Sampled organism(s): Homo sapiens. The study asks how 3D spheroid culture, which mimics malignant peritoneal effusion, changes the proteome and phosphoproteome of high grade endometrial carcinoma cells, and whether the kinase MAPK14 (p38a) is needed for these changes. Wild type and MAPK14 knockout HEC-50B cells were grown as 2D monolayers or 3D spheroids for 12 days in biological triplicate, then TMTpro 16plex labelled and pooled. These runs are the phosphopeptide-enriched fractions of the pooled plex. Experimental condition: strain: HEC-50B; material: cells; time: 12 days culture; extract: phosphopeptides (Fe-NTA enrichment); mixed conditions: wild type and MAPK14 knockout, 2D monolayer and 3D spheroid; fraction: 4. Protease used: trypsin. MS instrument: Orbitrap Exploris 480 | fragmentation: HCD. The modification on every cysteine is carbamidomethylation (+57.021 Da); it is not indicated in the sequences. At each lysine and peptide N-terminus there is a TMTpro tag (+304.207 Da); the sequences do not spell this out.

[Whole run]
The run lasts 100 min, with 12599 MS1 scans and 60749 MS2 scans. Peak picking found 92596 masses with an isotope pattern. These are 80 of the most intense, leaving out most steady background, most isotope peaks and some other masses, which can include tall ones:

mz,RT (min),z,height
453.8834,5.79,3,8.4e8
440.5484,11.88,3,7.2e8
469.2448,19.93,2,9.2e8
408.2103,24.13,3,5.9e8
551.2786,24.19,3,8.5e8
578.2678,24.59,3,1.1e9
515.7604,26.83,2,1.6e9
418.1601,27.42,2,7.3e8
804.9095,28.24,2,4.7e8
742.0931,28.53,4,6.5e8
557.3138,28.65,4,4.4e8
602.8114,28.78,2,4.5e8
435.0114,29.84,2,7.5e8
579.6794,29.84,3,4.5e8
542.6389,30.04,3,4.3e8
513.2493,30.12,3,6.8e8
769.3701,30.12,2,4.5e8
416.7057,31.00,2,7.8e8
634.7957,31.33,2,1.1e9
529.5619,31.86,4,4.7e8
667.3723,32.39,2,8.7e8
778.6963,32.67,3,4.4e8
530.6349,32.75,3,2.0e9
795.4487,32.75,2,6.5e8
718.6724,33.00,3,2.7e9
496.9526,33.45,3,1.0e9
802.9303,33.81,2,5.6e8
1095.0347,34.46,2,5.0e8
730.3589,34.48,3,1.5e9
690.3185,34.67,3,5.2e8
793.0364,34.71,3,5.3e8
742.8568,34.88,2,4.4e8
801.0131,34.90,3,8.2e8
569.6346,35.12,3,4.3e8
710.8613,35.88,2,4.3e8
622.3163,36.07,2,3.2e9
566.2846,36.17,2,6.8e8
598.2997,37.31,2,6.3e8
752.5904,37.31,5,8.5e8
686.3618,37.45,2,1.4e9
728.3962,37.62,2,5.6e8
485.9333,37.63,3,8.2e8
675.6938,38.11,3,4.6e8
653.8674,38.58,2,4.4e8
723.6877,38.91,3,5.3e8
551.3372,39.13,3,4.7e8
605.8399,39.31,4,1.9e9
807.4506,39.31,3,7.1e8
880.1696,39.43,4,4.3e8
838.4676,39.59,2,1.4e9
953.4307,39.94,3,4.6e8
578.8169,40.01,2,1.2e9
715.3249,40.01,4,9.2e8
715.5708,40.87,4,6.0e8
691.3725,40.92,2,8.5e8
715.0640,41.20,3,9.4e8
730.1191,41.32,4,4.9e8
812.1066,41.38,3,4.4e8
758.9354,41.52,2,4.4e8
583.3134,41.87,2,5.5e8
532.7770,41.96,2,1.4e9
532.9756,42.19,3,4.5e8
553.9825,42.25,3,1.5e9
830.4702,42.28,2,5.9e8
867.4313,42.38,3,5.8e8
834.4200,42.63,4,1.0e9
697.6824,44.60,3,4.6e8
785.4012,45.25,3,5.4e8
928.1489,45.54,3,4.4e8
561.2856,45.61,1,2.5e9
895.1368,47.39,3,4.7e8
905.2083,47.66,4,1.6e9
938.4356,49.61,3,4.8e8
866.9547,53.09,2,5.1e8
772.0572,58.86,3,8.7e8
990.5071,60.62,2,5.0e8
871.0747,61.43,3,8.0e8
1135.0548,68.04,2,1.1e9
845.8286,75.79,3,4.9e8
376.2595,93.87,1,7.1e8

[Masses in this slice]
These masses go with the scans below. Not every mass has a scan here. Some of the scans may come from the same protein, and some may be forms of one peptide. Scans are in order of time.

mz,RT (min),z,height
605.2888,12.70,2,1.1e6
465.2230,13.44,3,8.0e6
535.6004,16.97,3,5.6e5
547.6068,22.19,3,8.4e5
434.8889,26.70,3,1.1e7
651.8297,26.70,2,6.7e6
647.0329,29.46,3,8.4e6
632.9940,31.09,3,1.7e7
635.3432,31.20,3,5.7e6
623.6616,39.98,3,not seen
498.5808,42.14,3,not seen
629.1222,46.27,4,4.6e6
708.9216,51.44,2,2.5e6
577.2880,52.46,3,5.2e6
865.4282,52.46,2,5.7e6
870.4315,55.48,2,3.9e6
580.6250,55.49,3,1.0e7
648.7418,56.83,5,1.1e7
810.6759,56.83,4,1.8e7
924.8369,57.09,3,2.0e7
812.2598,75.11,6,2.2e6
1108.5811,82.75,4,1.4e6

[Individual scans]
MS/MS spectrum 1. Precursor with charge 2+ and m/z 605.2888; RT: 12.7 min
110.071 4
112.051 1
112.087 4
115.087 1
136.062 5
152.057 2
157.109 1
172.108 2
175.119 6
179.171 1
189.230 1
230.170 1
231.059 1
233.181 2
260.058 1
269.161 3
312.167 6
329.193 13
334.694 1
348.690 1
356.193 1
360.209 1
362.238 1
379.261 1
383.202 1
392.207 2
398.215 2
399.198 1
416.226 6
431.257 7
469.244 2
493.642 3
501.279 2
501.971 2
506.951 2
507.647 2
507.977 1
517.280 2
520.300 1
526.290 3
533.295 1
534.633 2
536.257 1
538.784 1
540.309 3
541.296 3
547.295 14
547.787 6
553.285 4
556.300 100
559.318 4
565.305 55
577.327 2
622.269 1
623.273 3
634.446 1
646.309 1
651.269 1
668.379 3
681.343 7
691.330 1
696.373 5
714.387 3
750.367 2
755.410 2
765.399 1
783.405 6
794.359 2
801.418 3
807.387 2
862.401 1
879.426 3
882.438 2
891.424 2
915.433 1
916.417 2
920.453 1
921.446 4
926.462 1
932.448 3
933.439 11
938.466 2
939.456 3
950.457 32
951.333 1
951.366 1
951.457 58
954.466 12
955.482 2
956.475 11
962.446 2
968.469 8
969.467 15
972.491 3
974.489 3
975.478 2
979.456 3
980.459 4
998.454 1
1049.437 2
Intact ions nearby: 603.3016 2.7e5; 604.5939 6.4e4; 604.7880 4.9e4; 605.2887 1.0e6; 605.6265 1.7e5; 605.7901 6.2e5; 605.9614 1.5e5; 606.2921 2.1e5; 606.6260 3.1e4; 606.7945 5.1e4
Annotated peaks: no ion series assigned
Call: unassigned

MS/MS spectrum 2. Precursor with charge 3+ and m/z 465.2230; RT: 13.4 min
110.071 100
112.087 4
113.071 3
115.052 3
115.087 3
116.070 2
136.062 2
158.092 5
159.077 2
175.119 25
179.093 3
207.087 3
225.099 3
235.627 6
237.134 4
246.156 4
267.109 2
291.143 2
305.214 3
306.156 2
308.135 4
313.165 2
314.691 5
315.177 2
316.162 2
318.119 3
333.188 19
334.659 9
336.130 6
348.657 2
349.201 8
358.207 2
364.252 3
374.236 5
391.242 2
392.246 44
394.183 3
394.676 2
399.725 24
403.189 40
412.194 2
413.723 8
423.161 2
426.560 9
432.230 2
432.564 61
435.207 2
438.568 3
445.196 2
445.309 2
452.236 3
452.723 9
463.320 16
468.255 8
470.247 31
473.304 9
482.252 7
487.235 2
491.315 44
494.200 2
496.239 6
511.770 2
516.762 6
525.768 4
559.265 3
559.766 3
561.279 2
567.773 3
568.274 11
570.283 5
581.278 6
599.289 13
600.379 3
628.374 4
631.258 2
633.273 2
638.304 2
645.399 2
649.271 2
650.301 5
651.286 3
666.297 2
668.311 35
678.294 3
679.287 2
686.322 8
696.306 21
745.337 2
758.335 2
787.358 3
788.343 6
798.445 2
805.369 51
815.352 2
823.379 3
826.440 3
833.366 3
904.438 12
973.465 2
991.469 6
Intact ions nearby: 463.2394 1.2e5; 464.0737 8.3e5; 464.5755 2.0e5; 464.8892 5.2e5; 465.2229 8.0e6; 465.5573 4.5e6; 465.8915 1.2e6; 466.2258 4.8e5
Annotated peaks:
110.071: Imm-H
112.087: Imm-R-NH3
158.092: y1-NH3
159.077: internal SA
175.119: y1
207.087: internal HS-H2O
225.099: internal HS
235.627: y4 2+
237.134: internal VH
246.156: y2
267.109: internal EH
291.143: y5-H2O 2+
305.214: whole tag
314.691: b3 2+
315.177: y3-H2O
316.162: y3-NH3
333.188: y3
334.659: y6-H3PO4 2+
349.201: b4-H3PO4 2+
364.252: a1
392.246: b1
403.189: y7-H3PO4 2+
413.723: b5-H3PO4 2+
432.564: precursor-H3PO4 3+
452.236: y4-H2O
452.723: y8-H3PO4 2+
463.320: a2
470.247: y4
473.304: b2-H2O
482.252: b6-H3PO4 2+
491.315: b2
525.768: b7-H3PO4 2+
581.278: y5-H2O
599.289: y5
600.379: a3
628.374: b3
668.311: y6-H3PO4
805.369: y7-H3PO4
826.440: b5-H3PO4
904.438: y8-H3PO4
Call: SVHS(+79.97)EHSAR
Probability correct: 99%
Protein: Protein transport protein Sec16A (SEC16A, O15027)

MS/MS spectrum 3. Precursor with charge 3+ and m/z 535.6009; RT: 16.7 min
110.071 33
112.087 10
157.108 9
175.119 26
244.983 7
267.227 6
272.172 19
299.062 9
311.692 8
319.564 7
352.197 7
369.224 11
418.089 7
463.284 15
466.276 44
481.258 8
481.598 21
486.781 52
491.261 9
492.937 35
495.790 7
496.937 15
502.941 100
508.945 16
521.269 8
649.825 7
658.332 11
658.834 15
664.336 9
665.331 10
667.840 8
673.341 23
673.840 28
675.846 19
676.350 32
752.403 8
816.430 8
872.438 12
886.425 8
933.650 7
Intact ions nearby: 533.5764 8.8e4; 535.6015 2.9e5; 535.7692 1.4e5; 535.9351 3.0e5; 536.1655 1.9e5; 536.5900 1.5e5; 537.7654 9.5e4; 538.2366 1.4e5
Annotated peaks:
110.071: Imm-H
112.087: Imm-R-NH3
157.108: y1-H2O
175.119: y1
272.172: y2
311.692: y5 2+
352.197: y3-NH3
369.224: y3
463.284: b2
466.276: y4
502.941: precursor-H3PO4 3+
521.269: b7-H3PO4 2+
Call: ASHS(+79.97)SERPPPR
Probability correct: 50%
Lower-ranked matches: ASHSS(+79.97)ERPPPR - 45%
Protein: Protein transport protein Sec16A (SEC16A, O15027)

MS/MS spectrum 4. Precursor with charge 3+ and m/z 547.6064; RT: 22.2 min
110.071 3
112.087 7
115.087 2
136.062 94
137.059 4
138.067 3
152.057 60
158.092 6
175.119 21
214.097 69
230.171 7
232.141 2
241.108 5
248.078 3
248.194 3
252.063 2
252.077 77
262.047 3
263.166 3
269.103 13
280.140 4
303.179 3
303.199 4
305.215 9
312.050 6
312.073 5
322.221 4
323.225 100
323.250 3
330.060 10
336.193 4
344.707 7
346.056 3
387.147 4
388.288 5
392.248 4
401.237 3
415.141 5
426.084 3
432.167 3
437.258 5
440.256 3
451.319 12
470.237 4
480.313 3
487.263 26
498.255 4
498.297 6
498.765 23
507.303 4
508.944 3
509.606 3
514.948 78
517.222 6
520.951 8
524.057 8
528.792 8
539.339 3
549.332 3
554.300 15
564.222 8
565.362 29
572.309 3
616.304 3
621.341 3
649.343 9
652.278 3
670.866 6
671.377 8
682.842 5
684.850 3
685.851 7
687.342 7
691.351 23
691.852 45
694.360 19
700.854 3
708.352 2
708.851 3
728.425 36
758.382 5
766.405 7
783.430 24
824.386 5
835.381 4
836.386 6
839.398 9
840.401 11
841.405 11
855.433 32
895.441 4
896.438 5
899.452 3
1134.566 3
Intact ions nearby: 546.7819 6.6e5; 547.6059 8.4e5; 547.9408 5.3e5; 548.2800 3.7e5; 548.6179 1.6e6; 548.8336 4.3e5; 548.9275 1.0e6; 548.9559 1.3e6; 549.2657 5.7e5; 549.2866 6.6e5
Annotated peaks:
112.087: Imm-R-NH3
158.092: y1-NH3
175.119: y1
303.179: y3
305.215: whole tag
344.707: b4-H3PO4 2+
392.248: b1
470.237: y5-NH3
487.263: y5
514.948: precursor-H3PO4 3+
528.792: b8-H3PO4 2+
616.304: y6
649.343: b11-H3PO4 2+
687.342: y7
758.382: y8
855.433: y9
Call: SAS(+79.97)RPAAEPSGAR
Probability correct: 90%
Lower-ranked matches: S(+79.97)ASRPAAEPSGAR - 10%
Protein: Protein FAM171A2 (FAM171A2, A8MVW0)

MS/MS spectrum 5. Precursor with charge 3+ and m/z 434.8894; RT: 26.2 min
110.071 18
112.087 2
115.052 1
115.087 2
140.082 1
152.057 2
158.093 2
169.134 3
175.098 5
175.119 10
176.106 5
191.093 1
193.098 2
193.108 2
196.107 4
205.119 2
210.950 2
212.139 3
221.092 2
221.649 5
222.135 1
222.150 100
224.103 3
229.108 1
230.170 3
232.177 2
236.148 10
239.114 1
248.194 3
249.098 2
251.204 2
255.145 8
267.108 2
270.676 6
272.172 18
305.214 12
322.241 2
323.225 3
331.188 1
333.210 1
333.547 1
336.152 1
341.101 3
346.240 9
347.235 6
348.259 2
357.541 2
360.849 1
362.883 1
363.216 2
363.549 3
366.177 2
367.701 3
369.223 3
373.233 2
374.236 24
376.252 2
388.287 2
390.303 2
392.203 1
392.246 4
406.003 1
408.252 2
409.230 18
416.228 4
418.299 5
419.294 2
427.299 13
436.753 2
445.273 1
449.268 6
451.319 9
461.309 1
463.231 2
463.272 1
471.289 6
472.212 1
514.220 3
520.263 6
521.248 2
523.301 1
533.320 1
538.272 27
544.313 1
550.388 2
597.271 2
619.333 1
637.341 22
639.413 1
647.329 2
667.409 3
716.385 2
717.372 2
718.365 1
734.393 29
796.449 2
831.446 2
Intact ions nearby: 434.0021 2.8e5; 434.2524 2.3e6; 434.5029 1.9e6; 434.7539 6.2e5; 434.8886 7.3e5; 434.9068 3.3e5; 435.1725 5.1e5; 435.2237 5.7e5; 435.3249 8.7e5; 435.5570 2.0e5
Annotated peaks:
110.071: Imm-H
112.087: Imm-R-NH3
158.093: y1-NH3
175.119: y1
205.119: y3 2+
255.145: y2-NH3
272.172: y2
305.214: whole tag
366.177: internal VEH
367.701: y6 2+
392.203: y3-NH3
409.230: y3
416.228: y7 2+
463.231: internal PVEH
471.289: b2-H3PO4
472.212: b1
520.263: y4-H2O
521.248: y4-NH3
538.272: y4
619.333: y5-H2O
637.341: y5
667.409: b4-H3PO4
716.385: y6-H2O
717.372: y6-NH3
734.393: y6
796.449: b5-H3PO4
831.446: y7
Call: S(+79.97)PPVEHPR
Probability correct: 99%
Protein: Proline and serine-rich protein 2 (PROSER2, Q86WR7)

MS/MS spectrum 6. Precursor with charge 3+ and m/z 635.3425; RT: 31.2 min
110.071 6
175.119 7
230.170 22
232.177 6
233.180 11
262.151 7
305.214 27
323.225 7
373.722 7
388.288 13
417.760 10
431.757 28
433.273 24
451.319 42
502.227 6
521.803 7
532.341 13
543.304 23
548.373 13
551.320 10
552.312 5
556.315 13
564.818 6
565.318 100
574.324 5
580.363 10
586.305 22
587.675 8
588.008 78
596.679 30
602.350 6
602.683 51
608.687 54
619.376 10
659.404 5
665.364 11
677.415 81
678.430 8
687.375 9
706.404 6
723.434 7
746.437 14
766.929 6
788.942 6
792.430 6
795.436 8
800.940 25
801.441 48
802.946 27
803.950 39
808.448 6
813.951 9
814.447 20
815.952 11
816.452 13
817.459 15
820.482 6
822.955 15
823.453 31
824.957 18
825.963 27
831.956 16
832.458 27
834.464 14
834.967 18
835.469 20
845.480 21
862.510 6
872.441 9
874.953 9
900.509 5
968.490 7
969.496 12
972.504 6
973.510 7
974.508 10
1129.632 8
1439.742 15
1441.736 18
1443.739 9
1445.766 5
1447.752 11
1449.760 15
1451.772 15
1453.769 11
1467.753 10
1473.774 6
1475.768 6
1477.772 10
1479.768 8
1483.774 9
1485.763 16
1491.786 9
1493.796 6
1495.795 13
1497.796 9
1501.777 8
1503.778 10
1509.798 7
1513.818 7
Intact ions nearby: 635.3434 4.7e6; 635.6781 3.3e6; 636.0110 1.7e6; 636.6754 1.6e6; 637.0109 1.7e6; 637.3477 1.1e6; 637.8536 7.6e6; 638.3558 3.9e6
Annotated peaks:
305.214: whole tag
373.722: y4-H3PO4 2+
431.757: b5 2+
433.273: b1
451.319: y1
521.803: b7-H2O 2+
532.341: b2
565.318: b8-H3PO4 2+
580.363: y2
602.350: b3-NH3
602.683: precursor-H3PO4 3+
619.376: b3
659.404: y3-H2O
677.415: y3
706.404: b4
746.437: y4-H3PO4
845.480: b5-NH3
862.510: b5
1129.632: b8-H3PO4
Call: QVSSRPTS(+79.97)PEK
Probability correct: 95%
Lower-ranked matches: QVSSRPT(+79.97)SPEK - 5%
Protein: Protein transport protein Sec16A (SEC16A, O15027)

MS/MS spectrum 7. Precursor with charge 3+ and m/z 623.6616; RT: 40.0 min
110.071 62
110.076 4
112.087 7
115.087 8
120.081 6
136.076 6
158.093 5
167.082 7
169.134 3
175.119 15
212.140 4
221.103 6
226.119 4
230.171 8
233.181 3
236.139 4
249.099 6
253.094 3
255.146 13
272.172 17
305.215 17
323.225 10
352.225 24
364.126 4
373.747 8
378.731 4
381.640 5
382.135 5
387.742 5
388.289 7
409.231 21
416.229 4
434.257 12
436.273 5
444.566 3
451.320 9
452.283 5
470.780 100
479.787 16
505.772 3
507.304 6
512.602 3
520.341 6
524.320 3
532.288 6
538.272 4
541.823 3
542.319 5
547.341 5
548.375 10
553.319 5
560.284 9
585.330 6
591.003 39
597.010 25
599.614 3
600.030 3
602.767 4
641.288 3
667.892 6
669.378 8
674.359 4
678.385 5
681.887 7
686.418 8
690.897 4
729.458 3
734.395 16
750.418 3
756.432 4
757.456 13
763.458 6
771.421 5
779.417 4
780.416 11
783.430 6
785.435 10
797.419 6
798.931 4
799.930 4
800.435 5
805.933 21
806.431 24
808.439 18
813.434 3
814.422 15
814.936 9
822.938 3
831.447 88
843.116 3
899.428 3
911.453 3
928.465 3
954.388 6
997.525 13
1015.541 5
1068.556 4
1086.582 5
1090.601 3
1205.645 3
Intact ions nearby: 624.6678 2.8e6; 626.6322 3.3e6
Compared with scan 5, the neutral mass is about 566.32 Da heavier. Recurring here: scan 5's y1, y2, y3, y4, y6, y7 and y7 2+.
Annotated peaks:
110.071: Imm-H
112.087: Imm-R-NH3
158.093: y1-NH3
175.119: y1
255.146: y2-NH3
272.172: y2
305.215: whole tag
352.225: b3 2+
387.742: b4 2+
409.231: y3
416.229: y7 2+
434.257: b1
436.273: b5 2+
470.780: b6-H3PO4 2+
538.272: y4
547.341: b2
560.284: internal PPVEH
591.003: precursor-H3PO4 3+
669.378: y12-H3PO4 2+
681.887: b10-H3PO4 2+
686.418: b3-NH3
734.395: y6
750.418: b11-H3PO4 2+
757.456: b4-NH3
813.434: y7-H2O
814.422: y7-NH3
831.447: y7
997.525: y9-H3PO4
1068.556: y10-H3PO4
Call: ELRAPS(+79.97)PPVEHPR
Probability correct: 99%
Protein: Proline and serine-rich protein 2 (PROSER2, Q86WR7)

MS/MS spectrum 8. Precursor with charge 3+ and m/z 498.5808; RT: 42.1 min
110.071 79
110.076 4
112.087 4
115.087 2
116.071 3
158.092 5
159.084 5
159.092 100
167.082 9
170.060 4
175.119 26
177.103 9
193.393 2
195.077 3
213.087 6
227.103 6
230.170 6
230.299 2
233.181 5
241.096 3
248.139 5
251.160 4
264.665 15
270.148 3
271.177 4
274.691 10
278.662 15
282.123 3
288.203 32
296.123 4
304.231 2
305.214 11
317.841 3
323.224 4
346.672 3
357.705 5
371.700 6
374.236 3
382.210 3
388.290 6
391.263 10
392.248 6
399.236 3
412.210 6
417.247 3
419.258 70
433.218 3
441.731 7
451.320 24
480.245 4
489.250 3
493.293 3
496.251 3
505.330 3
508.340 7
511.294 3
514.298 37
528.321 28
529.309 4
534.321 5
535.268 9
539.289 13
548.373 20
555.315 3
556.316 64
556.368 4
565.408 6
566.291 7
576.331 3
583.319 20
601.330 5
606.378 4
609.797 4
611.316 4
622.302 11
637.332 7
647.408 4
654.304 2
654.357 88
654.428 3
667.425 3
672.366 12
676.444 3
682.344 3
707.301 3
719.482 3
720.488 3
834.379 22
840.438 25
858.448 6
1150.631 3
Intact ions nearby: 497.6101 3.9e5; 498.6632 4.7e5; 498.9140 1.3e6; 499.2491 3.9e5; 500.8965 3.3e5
Annotated peaks:
110.071: Imm-H
112.087: Imm-R-NH3
158.092: y1-NH3
159.092: Imm-W
175.119: y1
227.103: internal PE
270.148: b2-NH3 2+
271.177: y2-NH3
278.662: b2 2+
288.203: y2
305.214: whole tag
371.700: b3 2+
391.263: a1
399.236: y3-H2O
417.247: y3
419.258: b1
441.731: b5-H3PO4 2+
489.250: y8-H3PO4 2+
514.298: y4
528.321: a2
539.289: b2-NH3
556.316: b2
583.319: y5-H3PO4
611.316: b8-H3PO4 2+
654.357: y6-H3PO4
840.438: y7-H3PO4
Call: NHWAS(+79.97)PELR
Probability correct: 99%
Protein: Protein transport protein Sec16A (SEC16A, O15027)

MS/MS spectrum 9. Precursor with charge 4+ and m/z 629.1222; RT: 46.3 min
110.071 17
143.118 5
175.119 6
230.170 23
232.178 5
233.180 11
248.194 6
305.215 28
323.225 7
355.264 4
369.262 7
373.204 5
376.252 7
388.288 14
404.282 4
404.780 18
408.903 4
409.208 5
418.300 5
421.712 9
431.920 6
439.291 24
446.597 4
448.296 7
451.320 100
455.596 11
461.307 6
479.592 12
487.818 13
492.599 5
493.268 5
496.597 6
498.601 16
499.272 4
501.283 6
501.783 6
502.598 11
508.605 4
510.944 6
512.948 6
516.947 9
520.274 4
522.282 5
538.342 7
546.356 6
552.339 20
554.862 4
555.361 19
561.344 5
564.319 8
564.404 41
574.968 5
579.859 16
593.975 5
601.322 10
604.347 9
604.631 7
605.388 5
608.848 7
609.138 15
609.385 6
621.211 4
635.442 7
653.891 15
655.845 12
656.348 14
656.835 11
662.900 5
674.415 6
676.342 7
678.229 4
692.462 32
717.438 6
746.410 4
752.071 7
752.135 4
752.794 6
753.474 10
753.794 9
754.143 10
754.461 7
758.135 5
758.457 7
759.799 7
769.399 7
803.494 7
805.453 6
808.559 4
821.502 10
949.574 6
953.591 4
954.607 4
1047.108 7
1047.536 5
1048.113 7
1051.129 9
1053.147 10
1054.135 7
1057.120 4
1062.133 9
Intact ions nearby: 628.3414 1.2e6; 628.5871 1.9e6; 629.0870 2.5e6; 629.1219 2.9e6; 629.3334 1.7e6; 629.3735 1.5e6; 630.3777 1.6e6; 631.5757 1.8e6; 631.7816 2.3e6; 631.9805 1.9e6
Annotated peaks:
305.215: whole tag
376.252: b1
451.320: y1
546.356: b3
555.361: y4 2+
604.631: precursor-H3PO4 4+
653.891: b7-H3PO4 2+
674.415: b4
805.453: b5
Call: AGLQMKS(+79.97)PEKK
Probability correct: 99%
Protein: Pygopus homolog 2 (PYGO2, Q9BRQ0)

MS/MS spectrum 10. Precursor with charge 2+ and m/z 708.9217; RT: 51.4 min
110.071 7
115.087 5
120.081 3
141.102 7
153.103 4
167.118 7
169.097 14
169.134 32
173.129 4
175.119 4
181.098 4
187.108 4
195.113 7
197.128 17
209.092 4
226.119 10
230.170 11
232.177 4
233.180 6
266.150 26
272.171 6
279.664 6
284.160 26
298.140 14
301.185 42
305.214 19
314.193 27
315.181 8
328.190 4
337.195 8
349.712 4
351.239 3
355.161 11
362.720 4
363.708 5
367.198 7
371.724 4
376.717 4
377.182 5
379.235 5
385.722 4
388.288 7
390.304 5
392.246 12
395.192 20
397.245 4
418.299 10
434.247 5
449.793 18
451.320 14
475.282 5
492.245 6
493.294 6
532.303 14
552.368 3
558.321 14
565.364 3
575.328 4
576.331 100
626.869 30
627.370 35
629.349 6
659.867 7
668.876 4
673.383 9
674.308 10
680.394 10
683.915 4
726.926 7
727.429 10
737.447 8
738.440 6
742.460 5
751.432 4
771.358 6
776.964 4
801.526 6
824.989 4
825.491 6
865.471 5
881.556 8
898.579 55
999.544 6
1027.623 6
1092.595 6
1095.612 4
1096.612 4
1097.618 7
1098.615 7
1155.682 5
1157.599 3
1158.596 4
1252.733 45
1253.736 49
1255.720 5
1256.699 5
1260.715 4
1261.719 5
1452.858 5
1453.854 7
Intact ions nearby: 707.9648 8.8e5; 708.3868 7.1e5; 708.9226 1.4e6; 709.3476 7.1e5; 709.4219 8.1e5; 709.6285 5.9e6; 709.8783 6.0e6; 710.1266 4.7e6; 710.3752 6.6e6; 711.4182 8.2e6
Annotated peaks:
120.081: Imm-F
305.214: whole tag
390.304: a1
418.299: b1
451.320: y1
552.368: y2
565.364: b2
680.394: b3
737.447: y4
751.432: b4
865.471: b5
999.544: y6
Call: IFDANTK
Probability correct: 60%

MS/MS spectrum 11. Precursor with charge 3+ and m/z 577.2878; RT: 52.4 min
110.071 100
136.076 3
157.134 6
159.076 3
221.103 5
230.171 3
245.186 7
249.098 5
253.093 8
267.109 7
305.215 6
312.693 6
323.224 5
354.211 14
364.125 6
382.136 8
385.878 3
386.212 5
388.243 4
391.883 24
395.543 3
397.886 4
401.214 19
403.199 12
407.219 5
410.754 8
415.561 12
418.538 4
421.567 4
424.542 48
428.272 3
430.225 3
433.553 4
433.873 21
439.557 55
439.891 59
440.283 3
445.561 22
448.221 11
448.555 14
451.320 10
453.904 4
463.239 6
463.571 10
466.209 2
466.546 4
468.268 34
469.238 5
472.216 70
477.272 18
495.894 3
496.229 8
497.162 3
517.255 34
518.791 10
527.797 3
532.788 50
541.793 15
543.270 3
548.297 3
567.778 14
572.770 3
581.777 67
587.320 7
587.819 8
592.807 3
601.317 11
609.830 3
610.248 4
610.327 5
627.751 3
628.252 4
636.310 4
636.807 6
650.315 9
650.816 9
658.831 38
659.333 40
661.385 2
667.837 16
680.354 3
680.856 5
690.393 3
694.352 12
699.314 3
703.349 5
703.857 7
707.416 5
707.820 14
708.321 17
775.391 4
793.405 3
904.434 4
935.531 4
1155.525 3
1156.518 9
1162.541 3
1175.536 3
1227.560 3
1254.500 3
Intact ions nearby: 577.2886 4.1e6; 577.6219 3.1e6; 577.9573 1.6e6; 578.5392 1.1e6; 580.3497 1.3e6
Annotated peaks:
110.071: Imm-H
136.076: Imm-Y
245.186: y2
305.215: whole tag
312.693: b2 2+
354.211: b3-H3PO4 2+
364.125: internal DEH-H2O
382.136: internal DEH
403.199: b3 2+
410.754: b4-H3PO4 2+
440.283: a1
463.239: y8 2+
468.268: b5-H3PO4 2+
497.162: internal DEHD
517.255: b5 2+
532.788: b6-H3PO4 2+
572.770: b6-H2O 2+
581.777: b6 2+
601.317: b7-H3PO4 2+
658.831: b8-H3PO4 2+
659.333: b8-H3PO4 2+ isotope
694.352: b9-H3PO4 2+
707.416: b3-H3PO4
707.820: b8 2+
708.321: b8 2+ isotope
935.531: b5-H3PO4
1162.541: b6
Call: YRT(+79.97)IDEHDAII
Probability correct: 99%
Protein: Porimin (TMEM123, Q8N131)

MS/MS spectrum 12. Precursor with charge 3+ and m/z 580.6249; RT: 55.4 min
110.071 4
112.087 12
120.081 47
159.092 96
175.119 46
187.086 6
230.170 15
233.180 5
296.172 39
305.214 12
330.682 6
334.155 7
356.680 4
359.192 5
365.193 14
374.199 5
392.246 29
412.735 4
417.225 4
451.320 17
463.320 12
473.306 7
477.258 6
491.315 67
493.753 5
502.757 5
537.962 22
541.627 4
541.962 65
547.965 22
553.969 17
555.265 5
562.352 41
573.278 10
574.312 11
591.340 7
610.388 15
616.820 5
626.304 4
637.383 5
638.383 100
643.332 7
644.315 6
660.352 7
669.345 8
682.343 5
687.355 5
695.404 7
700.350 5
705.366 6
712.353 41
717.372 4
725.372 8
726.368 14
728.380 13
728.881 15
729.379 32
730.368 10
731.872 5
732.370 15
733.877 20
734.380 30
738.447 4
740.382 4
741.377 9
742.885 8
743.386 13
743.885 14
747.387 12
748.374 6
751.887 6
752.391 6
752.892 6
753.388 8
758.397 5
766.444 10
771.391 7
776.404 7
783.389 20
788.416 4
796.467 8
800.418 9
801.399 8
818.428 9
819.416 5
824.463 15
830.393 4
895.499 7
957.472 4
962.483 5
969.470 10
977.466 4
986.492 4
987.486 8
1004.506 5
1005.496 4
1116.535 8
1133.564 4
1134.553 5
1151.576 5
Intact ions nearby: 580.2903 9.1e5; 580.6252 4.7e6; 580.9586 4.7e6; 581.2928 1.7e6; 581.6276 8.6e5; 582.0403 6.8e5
Annotated peaks:
112.087: Imm-R-NH3
120.081: Imm-F
159.092: Imm-W
175.119: y1
296.172: y4 2+
305.214: whole tag
330.682: y5-H3PO4 2+
334.155: internal FW
374.199: y6-H3PO4 2+
392.246: b1
417.225: internal PYR
463.320: a2
473.306: b2-H2O
477.258: y3-NH3
491.315: b2
502.757: y8-H3PO4 2+
547.965: precursor-H3PO4 3+
574.312: y4-NH3
591.340: y4
610.388: a3
638.383: b3
660.352: y5-H3PO4
747.387: y6-H3PO4
796.467: a4
818.428: y7-H3PO4
824.463: b4
895.499: b5
1004.506: y8-H3PO4
1151.576: y9-H3PO4
Call: SVFWASS(+79.97)PYRR
Probability correct: 98%
Protein: Protein transport protein Sec16A (SEC16A, O15027)

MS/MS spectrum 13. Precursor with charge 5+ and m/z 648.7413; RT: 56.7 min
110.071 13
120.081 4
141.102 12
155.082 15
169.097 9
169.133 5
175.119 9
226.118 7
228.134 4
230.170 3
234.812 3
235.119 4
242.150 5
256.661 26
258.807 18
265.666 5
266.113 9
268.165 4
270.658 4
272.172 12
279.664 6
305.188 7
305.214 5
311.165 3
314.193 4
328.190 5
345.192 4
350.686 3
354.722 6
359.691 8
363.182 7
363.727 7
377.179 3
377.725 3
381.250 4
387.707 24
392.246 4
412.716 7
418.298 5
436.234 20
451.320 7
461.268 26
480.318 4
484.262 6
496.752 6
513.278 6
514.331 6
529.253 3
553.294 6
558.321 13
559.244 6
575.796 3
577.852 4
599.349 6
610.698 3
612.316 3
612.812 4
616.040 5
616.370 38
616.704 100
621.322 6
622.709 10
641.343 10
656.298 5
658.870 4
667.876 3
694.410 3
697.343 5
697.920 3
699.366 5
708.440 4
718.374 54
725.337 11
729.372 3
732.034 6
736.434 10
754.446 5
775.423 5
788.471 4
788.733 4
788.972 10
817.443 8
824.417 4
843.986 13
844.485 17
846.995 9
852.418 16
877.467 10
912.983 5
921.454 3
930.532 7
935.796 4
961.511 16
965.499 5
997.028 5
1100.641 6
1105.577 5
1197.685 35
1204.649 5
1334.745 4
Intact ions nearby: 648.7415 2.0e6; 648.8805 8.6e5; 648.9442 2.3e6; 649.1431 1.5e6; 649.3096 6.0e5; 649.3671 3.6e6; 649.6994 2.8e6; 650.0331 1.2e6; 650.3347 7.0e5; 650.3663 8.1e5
Annotated peaks:
110.071: Imm-H
120.081: Imm-F
175.119: y1
226.118: internal GPA
268.165: internal PGL
305.214: whole tag
311.165: y5 2+
350.686: y6-H2O 2+
359.691: y6 2+
381.250: internal PGLL
392.246: b1
461.268: b2-H3PO4
480.318: internal PGLLV
484.262: y4
558.321: b3-H3PO4
559.244: b2
599.349: y11 2+
621.322: y5
641.343: y18 3+
656.298: b3
658.870: y12-H2O 2+
667.876: y12 2+
718.374: y6
754.446: b5-H3PO4
775.423: y14 2+
817.443: y7
852.418: b5
877.467: y16 2+
912.983: y17 2+
930.532: y8
961.511: y18 2+
965.499: b6
997.028: y19 2+
1100.641: y10
1197.685: y11
1334.745: y12
Call: SS(+79.97)PPVLQGPAPAGFSQHPGLLVPHTHAR
Probability correct: 98%
Protein: Protein transport protein Sec16A (SEC16A, O15027)

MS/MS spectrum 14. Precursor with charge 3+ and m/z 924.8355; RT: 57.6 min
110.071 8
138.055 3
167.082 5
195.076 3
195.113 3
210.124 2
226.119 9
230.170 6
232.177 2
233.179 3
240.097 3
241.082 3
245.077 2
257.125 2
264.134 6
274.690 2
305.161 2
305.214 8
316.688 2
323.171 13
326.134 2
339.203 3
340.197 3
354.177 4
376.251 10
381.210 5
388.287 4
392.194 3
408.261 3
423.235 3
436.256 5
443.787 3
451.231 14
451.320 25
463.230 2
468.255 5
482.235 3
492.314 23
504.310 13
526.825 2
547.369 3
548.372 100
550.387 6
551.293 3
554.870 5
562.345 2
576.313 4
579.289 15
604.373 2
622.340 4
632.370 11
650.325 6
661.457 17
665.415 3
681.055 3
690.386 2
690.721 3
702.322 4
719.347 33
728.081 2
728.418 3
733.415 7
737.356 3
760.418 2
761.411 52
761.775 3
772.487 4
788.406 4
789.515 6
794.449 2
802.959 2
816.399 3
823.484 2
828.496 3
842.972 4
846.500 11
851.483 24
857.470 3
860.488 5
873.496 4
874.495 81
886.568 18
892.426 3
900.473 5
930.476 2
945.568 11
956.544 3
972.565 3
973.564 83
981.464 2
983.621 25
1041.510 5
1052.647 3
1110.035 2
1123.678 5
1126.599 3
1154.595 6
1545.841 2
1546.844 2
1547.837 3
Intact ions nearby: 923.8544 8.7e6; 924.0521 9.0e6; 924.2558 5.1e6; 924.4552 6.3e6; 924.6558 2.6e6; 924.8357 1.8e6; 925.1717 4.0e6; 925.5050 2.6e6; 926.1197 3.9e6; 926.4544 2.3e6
Annotated peaks:
195.113: internal PP
226.119: internal PQ
257.125: internal QQ
274.690: y2 2+
305.214: whole tag
323.171: internal PPQ
339.203: internal PQL
354.177: internal PQQ
376.251: b1
436.256: internal PPQL
443.787: y5 2+
451.231: internal PPQQ
451.320: y1
482.235: internal PQQQ
492.314: y6 2+
504.310: b2
526.825: y7-H3PO4 2+
548.372: y2
562.345: y8-H3PO4 2+
579.289: internal PPQQQ
604.373: a3
632.370: b3
650.325: internal PPQQQA
661.457: y3
733.415: a4
761.411: b4
772.487: y4-NH3
789.515: y4
802.959: y12-H3PO4 2+
846.500: a5
851.483: y13-H3PO4 2+
857.470: b5-NH3
874.495: b5
886.568: y5
900.473: y13 2+
945.568: a6
956.544: b6-NH3
973.564: b6
983.621: y6
1052.647: y7-H3PO4
1123.678: y8-H3PO4
Call: AQQELVPPQQQAS(+79.97)PPQLPK
Probability correct: 99%
Protein: Protein transport protein Sec16A (SEC16A, O15027)

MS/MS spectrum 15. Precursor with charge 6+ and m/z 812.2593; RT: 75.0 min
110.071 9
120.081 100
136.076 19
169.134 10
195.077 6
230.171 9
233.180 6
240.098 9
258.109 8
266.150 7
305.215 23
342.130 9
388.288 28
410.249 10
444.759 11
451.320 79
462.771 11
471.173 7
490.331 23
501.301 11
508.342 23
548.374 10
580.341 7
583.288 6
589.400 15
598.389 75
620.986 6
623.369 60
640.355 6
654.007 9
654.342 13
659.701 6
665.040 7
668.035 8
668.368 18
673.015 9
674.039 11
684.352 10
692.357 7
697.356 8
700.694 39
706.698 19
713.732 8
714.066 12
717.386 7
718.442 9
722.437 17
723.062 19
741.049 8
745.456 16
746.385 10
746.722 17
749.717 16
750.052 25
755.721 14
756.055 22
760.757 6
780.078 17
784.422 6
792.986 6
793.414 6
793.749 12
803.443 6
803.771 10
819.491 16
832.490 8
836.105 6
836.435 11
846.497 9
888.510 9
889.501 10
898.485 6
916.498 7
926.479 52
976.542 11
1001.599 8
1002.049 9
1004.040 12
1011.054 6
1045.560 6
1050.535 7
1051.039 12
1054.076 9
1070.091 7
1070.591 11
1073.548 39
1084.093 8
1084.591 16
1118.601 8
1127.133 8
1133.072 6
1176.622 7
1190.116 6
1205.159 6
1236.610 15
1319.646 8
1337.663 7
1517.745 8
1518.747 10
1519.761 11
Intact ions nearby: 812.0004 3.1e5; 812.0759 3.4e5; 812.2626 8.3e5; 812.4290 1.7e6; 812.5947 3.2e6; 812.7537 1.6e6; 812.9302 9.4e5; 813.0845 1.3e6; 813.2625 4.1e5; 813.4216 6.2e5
Annotated peaks:
110.071: Imm-H
120.081: Imm-F
305.215: whole tag
342.130: internal PED
451.320: y1
462.771: b6-H3PO4 2+
471.173: internal PEDE
583.288: b13 3+
589.400: internal VGK
598.389: y2
620.986: b14 3+
654.007: b15 3+
654.342: b15 3+ isotope
673.015: b16 3+
697.356: b10 2+
706.698: b17 3+
718.442: internal EVGK
745.456: y3
755.721: b18 3+
756.055: b18 3+ isotope
793.414: b19 3+
793.749: b19 3+ isotope
832.490: y4
836.105: b20 3+
836.435: b20 3+ isotope
976.542: y6
1004.040: y13 2+
1050.535: b17-H2O 2+
1051.039: b17-NH3 2+
1084.093: b18-H3PO4 2+
1084.591: b18-H3PO4 2+ isotope
1133.072: b18 2+
1176.622: y8
1517.745: y11
1518.747: y11 isotope
1519.761: y11 2nd isotope
Call: SHGRLS(+79.97)GSARPQELVGTFIQQEVGKPEDEASGSFFK
Probability correct: 50%
Lower-ranked matches: S(+79.97)HGRLSGSARPQELVGTFIQQEVGKPEDEASGSFFK - 45%
Protein: Protein transport protein Sec16A (SEC16A, O15027)

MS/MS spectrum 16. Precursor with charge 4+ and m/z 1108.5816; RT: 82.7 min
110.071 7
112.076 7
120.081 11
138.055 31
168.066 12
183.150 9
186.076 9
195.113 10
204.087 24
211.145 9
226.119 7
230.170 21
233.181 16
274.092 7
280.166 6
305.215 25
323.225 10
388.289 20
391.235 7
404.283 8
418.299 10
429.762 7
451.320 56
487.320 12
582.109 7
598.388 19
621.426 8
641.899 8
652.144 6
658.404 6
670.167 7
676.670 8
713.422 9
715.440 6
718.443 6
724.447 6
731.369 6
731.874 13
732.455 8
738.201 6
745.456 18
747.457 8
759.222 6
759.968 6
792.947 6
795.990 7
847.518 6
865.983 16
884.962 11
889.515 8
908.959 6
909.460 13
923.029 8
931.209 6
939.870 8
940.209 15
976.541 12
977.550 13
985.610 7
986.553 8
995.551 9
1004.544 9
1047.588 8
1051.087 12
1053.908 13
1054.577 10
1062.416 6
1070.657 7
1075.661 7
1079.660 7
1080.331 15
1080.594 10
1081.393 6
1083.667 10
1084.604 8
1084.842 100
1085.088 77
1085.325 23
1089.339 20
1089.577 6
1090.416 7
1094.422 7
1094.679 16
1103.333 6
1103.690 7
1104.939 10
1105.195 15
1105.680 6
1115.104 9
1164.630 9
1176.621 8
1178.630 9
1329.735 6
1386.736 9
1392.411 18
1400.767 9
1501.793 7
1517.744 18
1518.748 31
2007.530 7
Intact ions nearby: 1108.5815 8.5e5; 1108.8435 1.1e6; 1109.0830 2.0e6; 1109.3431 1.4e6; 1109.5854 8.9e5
Annotated peaks:
120.081: Imm-F
305.215: whole tag
418.299: b1
429.762: b6-H3PO4 2+
451.320: y1
487.320: b2-H3PO4
598.388: y2
745.456: y3
889.515: y5
976.541: y6
977.550: y6 isotope
1004.544: b22 3+
1047.588: y7
1176.621: y8
1517.744: y11
1518.748: y11 isotope
Call: LS(+79.97)GSARPQELVGTFIQQEVGKPEDEASGSFFK
Probability correct: 70%
Lower-ranked matches: LSGS(+79.97)ARPQELVGTFIQQEVGKPEDEASGSFFK - 15%
Protein: Protein transport protein Sec16A (SEC16A, O15027)

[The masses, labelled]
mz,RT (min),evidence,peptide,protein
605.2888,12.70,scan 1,no label,-
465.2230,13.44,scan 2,SVHS(+79.97)EHSAR,SEC16A
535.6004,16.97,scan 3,ASHS(+79.97)SERPPPR (site uncertain),SEC16A
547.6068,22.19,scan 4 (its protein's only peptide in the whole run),SAS(+79.97)RPAAEPSGAR (site uncertain),FAM171A2 (rests on one peptide)
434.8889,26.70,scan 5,S(+79.97)PPVEHPR,PROSER2
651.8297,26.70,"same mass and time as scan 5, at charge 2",S(+79.97)PPVEHPR,PROSER2
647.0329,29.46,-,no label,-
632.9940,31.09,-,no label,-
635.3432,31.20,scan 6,QVSSRPTS(+79.97)PEK (site uncertain),SEC16A
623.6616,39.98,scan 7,ELRAPS(+79.97)PPVEHPR,PROSER2
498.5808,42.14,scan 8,NHWAS(+79.97)PELR,SEC16A
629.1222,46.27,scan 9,AGLQMKS(+79.97)PEKK,PYGO2
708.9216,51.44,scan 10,IFDANTK (uncertain),-
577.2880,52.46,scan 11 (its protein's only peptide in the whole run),YRT(+79.97)IDEHDAII,TMEM123 (rests on one peptide)
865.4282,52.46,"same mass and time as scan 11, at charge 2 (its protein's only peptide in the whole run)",YRT(+79.97)IDEHDAII,TMEM123 (rests on one peptide)
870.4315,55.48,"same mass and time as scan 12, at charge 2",SVFWASS(+79.97)PYRR,SEC16A
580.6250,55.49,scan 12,SVFWASS(+79.97)PYRR,SEC16A
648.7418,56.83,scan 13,SS(+79.97)PPVLQGPAPAGFSQHPGLLVPHTHAR,SEC16A
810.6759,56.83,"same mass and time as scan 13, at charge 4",SS(+79.97)PPVLQGPAPAGFSQHPGLLVPHTHAR,SEC16A
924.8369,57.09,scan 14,AQQELVPPQQQAS(+79.97)PPQLPK,SEC16A
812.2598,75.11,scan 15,SHGRLS(+79.97)GSARPQELVGTFIQQEVGKPEDEASGSFFK (site uncertain),SEC16A
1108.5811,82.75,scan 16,LS(+79.97)GSARPQELVGTFIQQEVGKPEDEASGSFFK (site uncertain),SEC16A

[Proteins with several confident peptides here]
- Scans 2, 3, 6, 8, 12, 13, 14, 15 and 16: 9 peptides of Protein transport protein Sec16A (SEC16A, O15027). These scans cover residues 23-33, 73-100, 310-318, 529-564, 1057-1075, 1225-1235, 1347-1355 and 1434-1444 of its 2357 residues.
- Scans 5 and 7: 2 peptides of Proline and serine-rich protein 2 (PROSER2, Q86WR7). These scans cover residues 174-186 of its 435 residues.